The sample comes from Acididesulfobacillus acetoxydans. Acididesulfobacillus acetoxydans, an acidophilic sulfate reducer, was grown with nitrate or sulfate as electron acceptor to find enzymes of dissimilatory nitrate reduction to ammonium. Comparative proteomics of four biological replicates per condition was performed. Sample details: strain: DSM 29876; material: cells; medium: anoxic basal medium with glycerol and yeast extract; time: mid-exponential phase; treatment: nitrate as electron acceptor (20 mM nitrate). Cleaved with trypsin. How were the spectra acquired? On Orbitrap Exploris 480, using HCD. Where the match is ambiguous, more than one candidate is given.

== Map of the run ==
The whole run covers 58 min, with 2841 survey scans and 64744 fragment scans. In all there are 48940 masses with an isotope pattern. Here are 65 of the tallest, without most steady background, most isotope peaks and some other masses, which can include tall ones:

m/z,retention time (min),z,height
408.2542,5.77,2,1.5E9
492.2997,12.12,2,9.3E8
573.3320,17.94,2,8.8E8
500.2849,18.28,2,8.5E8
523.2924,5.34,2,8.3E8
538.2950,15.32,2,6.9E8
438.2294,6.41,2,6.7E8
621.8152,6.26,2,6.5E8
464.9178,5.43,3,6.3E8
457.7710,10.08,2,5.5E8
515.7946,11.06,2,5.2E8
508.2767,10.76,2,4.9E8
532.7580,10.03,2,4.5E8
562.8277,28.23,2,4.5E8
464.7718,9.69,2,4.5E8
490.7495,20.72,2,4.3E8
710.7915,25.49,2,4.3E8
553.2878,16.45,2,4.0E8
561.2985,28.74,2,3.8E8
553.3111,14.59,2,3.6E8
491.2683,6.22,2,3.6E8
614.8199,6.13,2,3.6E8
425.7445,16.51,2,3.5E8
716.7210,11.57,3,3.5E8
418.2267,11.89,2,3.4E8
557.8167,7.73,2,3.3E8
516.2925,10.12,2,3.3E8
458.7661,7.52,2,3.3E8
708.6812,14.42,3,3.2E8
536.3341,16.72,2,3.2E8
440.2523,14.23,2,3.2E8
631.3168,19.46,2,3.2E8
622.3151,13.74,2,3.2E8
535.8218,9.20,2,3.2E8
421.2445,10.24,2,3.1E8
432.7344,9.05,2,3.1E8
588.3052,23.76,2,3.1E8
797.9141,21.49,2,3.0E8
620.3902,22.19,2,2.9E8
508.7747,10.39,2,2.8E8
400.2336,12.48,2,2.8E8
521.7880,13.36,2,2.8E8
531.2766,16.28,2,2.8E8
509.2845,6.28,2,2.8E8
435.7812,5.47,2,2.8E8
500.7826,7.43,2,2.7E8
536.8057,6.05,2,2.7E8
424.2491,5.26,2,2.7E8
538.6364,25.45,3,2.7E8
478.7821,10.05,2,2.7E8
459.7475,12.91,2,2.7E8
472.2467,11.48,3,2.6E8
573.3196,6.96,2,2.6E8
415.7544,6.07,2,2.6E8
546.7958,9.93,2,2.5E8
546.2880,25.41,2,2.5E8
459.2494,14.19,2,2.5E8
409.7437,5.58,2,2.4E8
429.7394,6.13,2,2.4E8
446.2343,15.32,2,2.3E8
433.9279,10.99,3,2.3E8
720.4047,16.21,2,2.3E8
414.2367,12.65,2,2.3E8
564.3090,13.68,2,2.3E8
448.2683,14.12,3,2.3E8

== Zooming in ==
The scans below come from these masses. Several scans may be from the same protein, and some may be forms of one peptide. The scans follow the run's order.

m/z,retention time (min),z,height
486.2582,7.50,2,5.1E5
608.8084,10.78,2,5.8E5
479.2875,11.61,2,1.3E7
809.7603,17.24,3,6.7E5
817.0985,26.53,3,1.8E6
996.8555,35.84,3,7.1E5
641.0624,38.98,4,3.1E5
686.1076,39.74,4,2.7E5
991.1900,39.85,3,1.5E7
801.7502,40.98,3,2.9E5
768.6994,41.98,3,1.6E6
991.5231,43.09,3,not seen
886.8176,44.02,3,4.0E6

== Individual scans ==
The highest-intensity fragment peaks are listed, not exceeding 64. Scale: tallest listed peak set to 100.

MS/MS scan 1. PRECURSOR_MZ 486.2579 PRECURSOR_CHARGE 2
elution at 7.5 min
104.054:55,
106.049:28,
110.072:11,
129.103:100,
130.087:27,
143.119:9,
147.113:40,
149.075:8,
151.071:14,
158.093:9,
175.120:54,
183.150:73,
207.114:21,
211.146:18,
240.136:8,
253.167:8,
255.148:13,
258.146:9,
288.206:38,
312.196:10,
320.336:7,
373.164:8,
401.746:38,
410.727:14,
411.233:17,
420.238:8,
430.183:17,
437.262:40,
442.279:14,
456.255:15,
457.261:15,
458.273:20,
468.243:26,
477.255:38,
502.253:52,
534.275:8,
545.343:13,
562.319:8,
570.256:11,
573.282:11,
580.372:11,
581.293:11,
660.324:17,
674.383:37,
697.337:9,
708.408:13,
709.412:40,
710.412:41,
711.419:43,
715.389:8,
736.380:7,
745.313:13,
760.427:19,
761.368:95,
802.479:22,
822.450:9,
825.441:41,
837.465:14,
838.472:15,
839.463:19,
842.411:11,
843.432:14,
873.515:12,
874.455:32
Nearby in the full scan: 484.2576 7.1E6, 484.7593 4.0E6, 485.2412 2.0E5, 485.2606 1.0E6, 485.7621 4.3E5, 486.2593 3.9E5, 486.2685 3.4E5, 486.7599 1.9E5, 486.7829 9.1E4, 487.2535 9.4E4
Fragment assignments:
m/z 129.103: y1-H2O
m/z 130.087: y1-NH3
m/z 147.113: y1
m/z 183.150: a2
m/z 211.146: b2
m/z 258.146: y2-H2O
m/z 312.196: b3
m/z 477.255: precursor-H2O++
m/z 502.253: y4
m/z 660.324: y6
m/z 761.368: y7
m/z 874.455: y8
Shortlist:
#1 PLTSAPEEK - 99%

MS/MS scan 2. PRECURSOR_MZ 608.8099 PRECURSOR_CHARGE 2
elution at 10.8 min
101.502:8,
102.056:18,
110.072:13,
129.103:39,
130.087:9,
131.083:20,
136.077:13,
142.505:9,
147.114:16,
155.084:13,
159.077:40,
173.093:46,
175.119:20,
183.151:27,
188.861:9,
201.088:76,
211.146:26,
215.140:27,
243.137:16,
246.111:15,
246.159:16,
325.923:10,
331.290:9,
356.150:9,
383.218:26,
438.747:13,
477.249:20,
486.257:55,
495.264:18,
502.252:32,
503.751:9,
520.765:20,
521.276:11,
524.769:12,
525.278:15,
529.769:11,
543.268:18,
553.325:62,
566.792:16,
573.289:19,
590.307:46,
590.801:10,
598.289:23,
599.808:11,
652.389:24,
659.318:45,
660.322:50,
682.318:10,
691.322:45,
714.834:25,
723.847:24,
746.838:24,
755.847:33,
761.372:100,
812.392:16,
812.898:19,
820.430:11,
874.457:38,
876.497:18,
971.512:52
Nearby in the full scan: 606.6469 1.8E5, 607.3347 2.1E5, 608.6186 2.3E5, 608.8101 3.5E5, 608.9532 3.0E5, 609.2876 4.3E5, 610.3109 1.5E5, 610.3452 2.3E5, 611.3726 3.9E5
Compared with scan 1, the neutral mass is about 245.10 Da heavier. Shared peaks include that scan's y1, y4, y6, y7 and y8.
Fragment assignments:
m/z 102.056: imm. E
m/z 129.103: y1-H2O
m/z 130.087: y1-NH3
m/z 131.083: a2
m/z 147.114: y1
m/z 159.077: b2
m/z 246.111: b3
m/z 477.249: y9-H2O++
m/z 486.257: y9++
m/z 502.252: y4
m/z 520.765: y10-H2O++
m/z 529.769: y10++
m/z 573.289: y5
m/z 599.808: precursor-H2O++
m/z 660.322: y6
m/z 761.372: y7
m/z 874.457: y8
m/z 971.512: y9
Shortlist:
#1 SASPLTSAPEEK - 99%

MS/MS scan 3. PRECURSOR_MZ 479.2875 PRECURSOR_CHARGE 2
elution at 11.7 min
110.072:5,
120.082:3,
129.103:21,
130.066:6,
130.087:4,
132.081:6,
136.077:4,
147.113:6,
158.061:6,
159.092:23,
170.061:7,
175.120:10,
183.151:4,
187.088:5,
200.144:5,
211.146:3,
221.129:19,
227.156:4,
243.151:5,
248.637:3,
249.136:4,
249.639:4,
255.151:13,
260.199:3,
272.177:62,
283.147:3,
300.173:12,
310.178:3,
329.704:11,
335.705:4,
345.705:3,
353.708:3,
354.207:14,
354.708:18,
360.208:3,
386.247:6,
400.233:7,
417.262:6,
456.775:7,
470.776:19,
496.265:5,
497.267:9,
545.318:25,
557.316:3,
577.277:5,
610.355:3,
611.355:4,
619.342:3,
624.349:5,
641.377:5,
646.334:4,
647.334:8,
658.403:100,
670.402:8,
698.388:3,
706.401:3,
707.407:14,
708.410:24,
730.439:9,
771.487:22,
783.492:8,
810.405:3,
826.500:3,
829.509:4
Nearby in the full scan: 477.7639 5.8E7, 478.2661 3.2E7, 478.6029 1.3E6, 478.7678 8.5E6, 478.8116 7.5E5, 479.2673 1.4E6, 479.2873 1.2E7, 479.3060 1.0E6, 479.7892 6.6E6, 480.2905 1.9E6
Fragment assignments:
m/z 159.092: imm. W
m/z 175.120: y1
m/z 272.177: a2
m/z 300.173: b2
m/z 329.704: y5++
m/z 386.247: y6++
m/z 400.233: y3-NH3
m/z 417.262: y3
m/z 470.776: precursor-NH3++
m/z 545.318: y4
m/z 641.377: y5-NH3
m/z 658.403: y5
m/z 771.487: y6
Shortlist:
#1 WIIQNKR - 99%

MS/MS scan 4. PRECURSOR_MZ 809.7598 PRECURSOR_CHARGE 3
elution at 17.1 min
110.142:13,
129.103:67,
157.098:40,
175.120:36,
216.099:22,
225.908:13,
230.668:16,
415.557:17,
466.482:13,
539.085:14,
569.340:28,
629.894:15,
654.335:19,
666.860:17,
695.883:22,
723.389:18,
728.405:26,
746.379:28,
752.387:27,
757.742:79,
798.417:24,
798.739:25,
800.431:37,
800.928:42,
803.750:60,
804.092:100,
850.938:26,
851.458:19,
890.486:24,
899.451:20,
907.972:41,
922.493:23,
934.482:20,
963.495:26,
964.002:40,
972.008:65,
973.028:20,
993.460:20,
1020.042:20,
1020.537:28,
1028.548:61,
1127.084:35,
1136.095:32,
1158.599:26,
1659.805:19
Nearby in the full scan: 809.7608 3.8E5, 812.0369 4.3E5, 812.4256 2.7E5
Fragment assignments:
m/z 129.103: a2
m/z 157.098: b2
m/z 175.120: y1
m/z 216.099: int. SQ
m/z 569.340: y8++
m/z 800.431: y12++
m/z 800.928: y12++ M+1
m/z 804.092: precursor-NH3+++
m/z 907.972: y14++
m/z 963.495: y15-NH3++
m/z 964.002: y15-NH3++ M+1
m/z 972.008: y15++
m/z 1020.042: y16-NH3++
m/z 1020.537: y16-NH3++ M+1
m/z 1028.548: y16++
m/z 1127.084: b19++
m/z 1136.095: y18++
Shortlist:
#1 GVSQLQNTYSPDRVKYPYRR - 90%

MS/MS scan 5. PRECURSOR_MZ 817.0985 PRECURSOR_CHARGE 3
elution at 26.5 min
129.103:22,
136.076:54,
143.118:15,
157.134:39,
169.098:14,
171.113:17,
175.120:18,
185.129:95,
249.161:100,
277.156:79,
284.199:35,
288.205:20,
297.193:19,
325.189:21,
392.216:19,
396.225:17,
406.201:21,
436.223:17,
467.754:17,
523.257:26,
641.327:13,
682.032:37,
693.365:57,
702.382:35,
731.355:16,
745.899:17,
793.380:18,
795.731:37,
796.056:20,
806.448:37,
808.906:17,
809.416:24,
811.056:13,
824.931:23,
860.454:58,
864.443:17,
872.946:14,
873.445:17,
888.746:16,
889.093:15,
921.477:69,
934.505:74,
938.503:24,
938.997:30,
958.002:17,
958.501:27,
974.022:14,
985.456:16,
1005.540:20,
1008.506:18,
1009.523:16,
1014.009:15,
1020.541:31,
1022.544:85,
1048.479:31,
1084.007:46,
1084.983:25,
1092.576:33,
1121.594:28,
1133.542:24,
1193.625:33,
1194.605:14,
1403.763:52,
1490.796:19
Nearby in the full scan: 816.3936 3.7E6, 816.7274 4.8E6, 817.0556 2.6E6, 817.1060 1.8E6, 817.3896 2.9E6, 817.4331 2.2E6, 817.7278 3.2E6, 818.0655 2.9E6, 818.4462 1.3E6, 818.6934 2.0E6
Fragment assignments:
m/z 136.076: imm. Y
m/z 143.118: int. VA-CO
m/z 169.098: int. PA
m/z 171.113: int. VA
m/z 175.120: y1
m/z 249.161: a2
m/z 277.156: b2
m/z 325.189: int. PAGV
m/z 396.225: int. PAGVA
m/z 406.201: b3
m/z 467.754: y7++
m/z 682.032: y20+++
m/z 702.382: y12++
m/z 745.899: y13++
m/z 824.931: y15++
m/z 860.454: y16++
m/z 934.505: y7
m/z 938.503: y18++
m/z 938.997: y18++ M+1
m/z 974.022: y19++
m/z 1005.540: y8
m/z 1022.544: y20++
m/z 1092.576: y9
m/z 1193.625: y10
m/z 1403.763: y12
m/z 1490.796: y13
Shortlist:
#1 YLEPAGVASASPLTSAPEEKLYR - 99%

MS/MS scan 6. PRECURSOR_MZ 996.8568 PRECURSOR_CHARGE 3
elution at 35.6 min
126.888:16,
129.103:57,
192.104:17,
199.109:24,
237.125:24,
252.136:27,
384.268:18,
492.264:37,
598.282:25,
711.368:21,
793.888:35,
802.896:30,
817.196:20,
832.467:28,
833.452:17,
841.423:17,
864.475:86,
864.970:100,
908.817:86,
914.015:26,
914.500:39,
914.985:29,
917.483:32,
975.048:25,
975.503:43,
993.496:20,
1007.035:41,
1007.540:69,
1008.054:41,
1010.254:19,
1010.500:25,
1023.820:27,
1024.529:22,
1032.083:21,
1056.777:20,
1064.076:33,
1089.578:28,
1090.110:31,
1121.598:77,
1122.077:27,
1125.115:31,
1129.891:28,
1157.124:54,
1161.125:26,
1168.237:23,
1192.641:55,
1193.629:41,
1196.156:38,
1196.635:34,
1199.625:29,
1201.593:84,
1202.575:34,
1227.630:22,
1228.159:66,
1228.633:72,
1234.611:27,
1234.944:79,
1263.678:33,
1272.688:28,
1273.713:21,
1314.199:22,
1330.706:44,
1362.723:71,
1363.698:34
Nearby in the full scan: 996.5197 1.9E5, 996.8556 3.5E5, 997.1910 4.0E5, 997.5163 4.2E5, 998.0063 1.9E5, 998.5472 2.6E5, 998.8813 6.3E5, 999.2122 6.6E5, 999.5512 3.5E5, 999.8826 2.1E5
Fragment assignments: -
Shortlist: unknown

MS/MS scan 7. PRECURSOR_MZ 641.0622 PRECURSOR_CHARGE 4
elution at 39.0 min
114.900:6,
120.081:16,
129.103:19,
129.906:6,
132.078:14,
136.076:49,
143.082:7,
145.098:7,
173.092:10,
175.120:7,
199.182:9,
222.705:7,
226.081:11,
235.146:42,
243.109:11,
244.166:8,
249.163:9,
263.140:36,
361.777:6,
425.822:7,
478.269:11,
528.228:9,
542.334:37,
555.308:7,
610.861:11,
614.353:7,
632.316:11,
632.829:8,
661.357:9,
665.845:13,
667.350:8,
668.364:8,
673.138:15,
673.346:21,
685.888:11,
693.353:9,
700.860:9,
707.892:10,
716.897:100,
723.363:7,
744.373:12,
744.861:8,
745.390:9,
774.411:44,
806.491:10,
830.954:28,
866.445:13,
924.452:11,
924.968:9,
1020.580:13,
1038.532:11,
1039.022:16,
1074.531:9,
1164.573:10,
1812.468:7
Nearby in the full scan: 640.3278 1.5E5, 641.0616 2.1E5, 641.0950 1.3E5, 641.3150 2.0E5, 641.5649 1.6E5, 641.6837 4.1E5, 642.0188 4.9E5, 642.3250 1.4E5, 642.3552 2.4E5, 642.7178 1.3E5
Fragment assignments:
m/z 120.081: imm. F
m/z 136.076: imm. Y
m/z 175.120: y1
m/z 226.081: b2-NH3
m/z 243.109: b2
m/z 632.316: y10++
m/z 700.860: y11++
m/z 744.373: y12++
m/z 866.445: y14++
m/z 1164.573: y9
Shortlist:
#1 NQTAAGTADIMSHVFESYFSKTR - 90%

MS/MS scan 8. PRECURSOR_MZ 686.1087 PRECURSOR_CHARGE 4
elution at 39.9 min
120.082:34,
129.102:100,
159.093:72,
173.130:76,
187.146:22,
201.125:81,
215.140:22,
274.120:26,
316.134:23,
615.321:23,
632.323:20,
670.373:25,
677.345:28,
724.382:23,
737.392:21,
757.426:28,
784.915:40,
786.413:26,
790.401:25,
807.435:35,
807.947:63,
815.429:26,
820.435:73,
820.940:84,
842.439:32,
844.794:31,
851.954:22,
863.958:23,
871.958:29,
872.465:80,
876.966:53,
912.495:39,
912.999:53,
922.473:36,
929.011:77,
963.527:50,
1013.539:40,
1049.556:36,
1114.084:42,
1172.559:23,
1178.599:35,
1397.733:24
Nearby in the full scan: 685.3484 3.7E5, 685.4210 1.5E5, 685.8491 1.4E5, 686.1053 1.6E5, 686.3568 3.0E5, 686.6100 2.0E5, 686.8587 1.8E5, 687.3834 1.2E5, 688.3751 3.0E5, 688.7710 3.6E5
Fragment assignments:
m/z 120.082: imm. F
m/z 129.102: y1-H2O
m/z 159.093: imm. W
m/z 173.130: a2
m/z 201.125: b2
m/z 784.915: y13++
m/z 820.435: y14++
m/z 820.940: y14++ M+1
m/z 876.966: y15++
m/z 912.495: y16++
m/z 912.999: y16++ M+1
m/z 1013.539: y18++
Shortlist:
#1 ISWEEATTAIAENFRKAQEKYGAK - 90%

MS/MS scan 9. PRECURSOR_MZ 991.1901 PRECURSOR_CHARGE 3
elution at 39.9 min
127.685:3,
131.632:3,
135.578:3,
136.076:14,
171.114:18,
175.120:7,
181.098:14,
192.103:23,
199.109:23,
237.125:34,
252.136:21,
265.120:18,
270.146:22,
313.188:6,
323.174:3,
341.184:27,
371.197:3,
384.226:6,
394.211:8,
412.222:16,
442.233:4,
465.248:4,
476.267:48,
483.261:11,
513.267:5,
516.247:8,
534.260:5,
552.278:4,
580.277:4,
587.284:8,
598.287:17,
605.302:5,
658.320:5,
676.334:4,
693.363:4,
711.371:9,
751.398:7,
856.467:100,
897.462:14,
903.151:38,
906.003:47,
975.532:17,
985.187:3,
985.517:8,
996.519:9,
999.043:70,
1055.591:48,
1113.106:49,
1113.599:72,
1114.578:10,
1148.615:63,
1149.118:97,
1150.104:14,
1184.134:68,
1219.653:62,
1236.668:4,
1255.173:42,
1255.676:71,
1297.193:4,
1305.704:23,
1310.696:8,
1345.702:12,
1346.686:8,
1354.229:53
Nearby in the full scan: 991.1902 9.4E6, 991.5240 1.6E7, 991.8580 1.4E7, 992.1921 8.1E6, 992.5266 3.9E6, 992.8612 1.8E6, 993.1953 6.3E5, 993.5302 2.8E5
Fragment assignments:
m/z 136.076: imm. Y
m/z 171.114: int. TP-CO
m/z 175.120: y1
m/z 181.098: int. TP-H2O
m/z 199.109: int. TP
m/z 237.125: a2
m/z 252.136: int. PTA-H2O
m/z 265.120: b2
m/z 270.146: int. PTA
m/z 341.184: int. PTAA
m/z 371.197: int. TPTA
m/z 412.222: int. PTAAA
m/z 476.267: y4
m/z 483.261: int. PTAAAA
m/z 516.247: b5-H2O
m/z 534.260: b5
m/z 587.284: b6-H2O
m/z 605.302: b6
m/z 658.320: b7-H2O
m/z 676.334: b7
m/z 751.398: y14++
m/z 856.467: y16++
m/z 903.151: y26+++
m/z 906.003: y17++
m/z 975.532: y9
m/z 985.187: precursor-H2O+++
m/z 985.517: precursor-NH3+++
m/z 999.043: y18++
m/z 1055.591: y19++
m/z 1113.106: y20++
m/z 1113.599: y20++ M+1
m/z 1148.615: y21++
m/z 1149.118: y21++ M+1
m/z 1184.134: y22++
m/z 1219.653: y23++
m/z 1255.173: y24++
m/z 1255.676: y24++ M+1
m/z 1297.193: y25-NH3++
m/z 1305.704: y25++
m/z 1345.702: y13
m/z 1354.229: y26++
Shortlist:
#1 YTPTAAAADLWVPIRPGTDTALVDGMIR - 99%

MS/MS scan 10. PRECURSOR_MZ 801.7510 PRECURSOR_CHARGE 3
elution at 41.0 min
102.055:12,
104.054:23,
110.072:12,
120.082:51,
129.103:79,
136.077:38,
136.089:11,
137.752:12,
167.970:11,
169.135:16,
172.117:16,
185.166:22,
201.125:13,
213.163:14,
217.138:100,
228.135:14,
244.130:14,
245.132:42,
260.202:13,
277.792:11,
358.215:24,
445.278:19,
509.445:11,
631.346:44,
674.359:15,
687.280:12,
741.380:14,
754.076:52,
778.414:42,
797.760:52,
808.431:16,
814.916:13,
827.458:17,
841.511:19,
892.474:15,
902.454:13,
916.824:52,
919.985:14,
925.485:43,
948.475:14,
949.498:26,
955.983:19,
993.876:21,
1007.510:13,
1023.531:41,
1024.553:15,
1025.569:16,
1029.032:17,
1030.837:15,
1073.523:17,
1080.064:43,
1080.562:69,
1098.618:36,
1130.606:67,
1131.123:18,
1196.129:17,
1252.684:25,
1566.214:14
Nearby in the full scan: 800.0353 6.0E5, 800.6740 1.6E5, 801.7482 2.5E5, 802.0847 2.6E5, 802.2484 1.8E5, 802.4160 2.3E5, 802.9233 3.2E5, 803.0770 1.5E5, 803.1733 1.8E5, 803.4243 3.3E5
Fragment assignments:
m/z 102.055: imm. E
m/z 104.054: imm. M
m/z 120.082: imm. F
m/z 129.103: y1-H2O
m/z 136.077: imm. Y
m/z 217.138: a2
m/z 245.132: b2
m/z 260.202: y2
m/z 445.278: y4
m/z 631.346: y6
m/z 778.414: y7
m/z 892.474: y15++
m/z 925.485: y8
m/z 949.498: y16++
m/z 1007.510: y9-NH3
m/z 1024.553: y9
m/z 1080.064: y18++
m/z 1080.562: y18++ M+1
Shortlist:
#1 MLNFNYRIPTEVFFGEGQLK - 90%

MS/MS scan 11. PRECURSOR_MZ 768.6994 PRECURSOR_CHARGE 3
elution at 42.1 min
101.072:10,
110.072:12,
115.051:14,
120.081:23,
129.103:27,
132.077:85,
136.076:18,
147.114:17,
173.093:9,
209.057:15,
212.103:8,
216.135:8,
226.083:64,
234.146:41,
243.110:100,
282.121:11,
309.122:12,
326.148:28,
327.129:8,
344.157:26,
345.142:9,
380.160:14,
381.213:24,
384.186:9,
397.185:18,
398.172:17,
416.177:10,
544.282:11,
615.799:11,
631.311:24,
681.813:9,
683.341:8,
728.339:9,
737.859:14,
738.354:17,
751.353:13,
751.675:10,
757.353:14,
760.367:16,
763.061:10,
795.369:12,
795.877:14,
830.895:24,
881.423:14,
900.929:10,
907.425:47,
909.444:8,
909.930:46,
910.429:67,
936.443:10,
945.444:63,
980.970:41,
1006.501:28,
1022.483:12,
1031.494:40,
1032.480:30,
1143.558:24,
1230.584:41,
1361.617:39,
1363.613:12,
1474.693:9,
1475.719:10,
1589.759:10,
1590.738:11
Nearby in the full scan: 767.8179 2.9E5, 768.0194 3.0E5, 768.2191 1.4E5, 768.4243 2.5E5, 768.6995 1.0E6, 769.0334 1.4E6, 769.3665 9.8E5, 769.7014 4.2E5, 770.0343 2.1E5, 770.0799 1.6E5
Relative to scan 7, the neutral mass is about 257.14 Da lighter. Shared peaks include that scan's b2. Shifted by that mass, divided by the ion's charge: that scan's y9 to 907.425 (y7 here), y12++ to 615.799 (y10++ here), y14++ to 737.859 (y12++ here).
Fragment assignments:
m/z 101.072: imm. Q
m/z 110.072: imm. H
m/z 120.081: imm. F
m/z 129.103: y1-H2O
m/z 136.076: imm. Y
m/z 147.114: y1
m/z 173.093: int. TA
m/z 216.135: y2-H2O
m/z 226.083: b2-NH3
m/z 234.146: y2
m/z 243.110: b2
m/z 326.148: b3-H2O
m/z 327.129: b3-NH3
m/z 344.157: b3
m/z 345.142: int. GTAD
m/z 381.213: y3
m/z 397.185: b4-H2O
m/z 398.172: b4-NH3
m/z 544.282: y4
m/z 615.799: y10++
m/z 631.311: y5
m/z 737.859: y12++
m/z 760.367: y6
m/z 795.369: y13++
m/z 795.877: y13++ M+1
m/z 830.895: y14++
m/z 881.423: y15++
m/z 900.929: y16-H2O++
m/z 907.425: y7
m/z 909.930: y16++
m/z 910.429: y16++ M+1
m/z 936.443: y17-H2O++
m/z 945.444: y17++
m/z 980.970: y18++
m/z 1006.501: y8
m/z 1022.483: y19-H2O++
m/z 1031.494: y19++
m/z 1143.558: y9
m/z 1230.584: y10
m/z 1361.617: y11
m/z 1474.693: y12
m/z 1589.759: y13
Shortlist:
#1 NQTAAGTADIMSHVFESYFSK - 99%

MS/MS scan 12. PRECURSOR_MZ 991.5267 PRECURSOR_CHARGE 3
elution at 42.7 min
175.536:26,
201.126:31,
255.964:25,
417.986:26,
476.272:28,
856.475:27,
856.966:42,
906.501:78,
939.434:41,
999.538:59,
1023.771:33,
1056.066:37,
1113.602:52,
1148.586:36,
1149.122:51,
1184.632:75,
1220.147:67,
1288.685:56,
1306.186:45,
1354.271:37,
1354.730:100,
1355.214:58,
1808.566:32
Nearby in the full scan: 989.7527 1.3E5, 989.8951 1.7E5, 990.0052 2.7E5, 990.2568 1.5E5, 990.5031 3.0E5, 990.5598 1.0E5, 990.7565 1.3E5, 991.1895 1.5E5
Fragment assignments: -
Shortlist: unidentified

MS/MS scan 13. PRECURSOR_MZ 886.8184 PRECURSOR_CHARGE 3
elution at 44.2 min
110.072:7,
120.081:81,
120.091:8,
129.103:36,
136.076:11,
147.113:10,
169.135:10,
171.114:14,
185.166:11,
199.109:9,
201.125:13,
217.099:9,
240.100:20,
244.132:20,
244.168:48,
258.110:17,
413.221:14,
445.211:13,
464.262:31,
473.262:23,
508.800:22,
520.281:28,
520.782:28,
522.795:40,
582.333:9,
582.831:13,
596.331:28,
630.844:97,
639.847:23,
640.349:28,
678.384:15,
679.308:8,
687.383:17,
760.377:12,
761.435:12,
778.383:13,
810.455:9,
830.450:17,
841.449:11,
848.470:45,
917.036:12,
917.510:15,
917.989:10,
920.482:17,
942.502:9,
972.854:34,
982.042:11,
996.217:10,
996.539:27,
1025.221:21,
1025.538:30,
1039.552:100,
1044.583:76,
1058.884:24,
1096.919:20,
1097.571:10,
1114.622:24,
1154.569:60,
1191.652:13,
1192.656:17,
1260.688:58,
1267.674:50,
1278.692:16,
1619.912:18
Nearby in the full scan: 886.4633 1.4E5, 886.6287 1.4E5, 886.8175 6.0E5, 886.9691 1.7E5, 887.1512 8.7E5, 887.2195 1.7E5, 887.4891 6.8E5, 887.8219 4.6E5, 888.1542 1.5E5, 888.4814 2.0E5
Fragment assignments:
m/z 110.072: imm. H
m/z 120.081: imm. F
m/z 129.103: a2
m/z 136.076: imm. Y
m/z 147.113: y1
m/z 171.114: int. GI
m/z 199.109: int. PT
m/z 201.125: int. SL
m/z 244.168: y2
m/z 464.262: b5
m/z 473.262: b10++
m/z 520.281: y9++
m/z 520.782: y9++ M+1
m/z 522.795: b11++
m/z 596.331: b12++
m/z 630.844: b13-H2O++
m/z 639.847: b13++
m/z 640.349: b13++ M+1
m/z 678.384: y6
m/z 687.383: b14-H2O++
m/z 761.435: b8
m/z 810.455: b16++
m/z 830.450: b9-H2O
m/z 841.449: y7
m/z 848.470: b9
m/z 942.502: y8
m/z 1039.552: y9
m/z 1044.583: b11
m/z 1154.569: y10
m/z 1191.652: b12
m/z 1192.656: b12 M+1
m/z 1260.688: b13-H2O
m/z 1267.674: y11
m/z 1278.692: b13
Shortlist:
#1 VGIGHPSLSPVFSILDPTYTFSVPK - 99%

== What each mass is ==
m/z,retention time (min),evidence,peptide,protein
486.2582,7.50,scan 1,PLTSAPEEK,Dimethyl sulfoxide reductase DmsA (A0A8S0WHC7)
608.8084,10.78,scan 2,SASPLTSAPEEK,Dimethyl sulfoxide reductase DmsA (A0A8S0WHC7)
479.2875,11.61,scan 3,WIIQNKR,Dimethyl sulfoxide reductase DmsA (A0A8S0WHC7)
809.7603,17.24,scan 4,GVSQLQNTYSPDRVKYPYRR,Dimethyl sulfoxide reductase DmsA (A0A8S0WHC7)
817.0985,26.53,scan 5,YLEPAGVASASPLTSAPEEKLYR,Dimethyl sulfoxide reductase DmsA (A0A8S0WHC7)
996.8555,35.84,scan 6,unassigned,-
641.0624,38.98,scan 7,NQTAAGTADIMSHVFESYFSKTR,"Alcohol dehydrogenase, iron-type, conserved site (A0A8S0W1X7)"
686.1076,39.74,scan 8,ISWEEATTAIAENFRKAQEKYGAK,Dimethyl sulfoxide reductase DmsA (A0A8S0WHC7)
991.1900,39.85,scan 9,YTPTAAAADLWVPIRPGTDTALVDGMIR,Dimethyl sulfoxide reductase DmsA (A0A8S0WHC7)
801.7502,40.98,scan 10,MLNFNYRIPTEVFFGEGQLK,"Alcohol dehydrogenase, iron-type, conserved site (A0A8S0W1X7)"
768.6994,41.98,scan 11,NQTAAGTADIMSHVFESYFSK,"Alcohol dehydrogenase, iron-type, conserved site (A0A8S0W1X7)"
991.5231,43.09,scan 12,unassigned,-
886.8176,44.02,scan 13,VGIGHPSLSPVFSILDPTYTFSVPK,"Alcohol dehydrogenase, iron-type, conserved site (A0A8S0W1X7)"

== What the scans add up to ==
- Scans 1, 2, 3, 4, 5, 8 and 9: 7 peptides of Dimethyl sulfoxide reductase DmsA (DEACI_1722, A0A8S0WHC7). These scans cover residues 29-51, 101-120, 132-155 and 270-304 of its 826 residues.
- Scans 7, 10, 11 and 13: 4 peptides of Alcohol dehydrogenase, iron-type, conserved site (DEACI_0748, A0A8S0W1X7). These scans cover residues 1-20 and 161-208 of its 387 residues.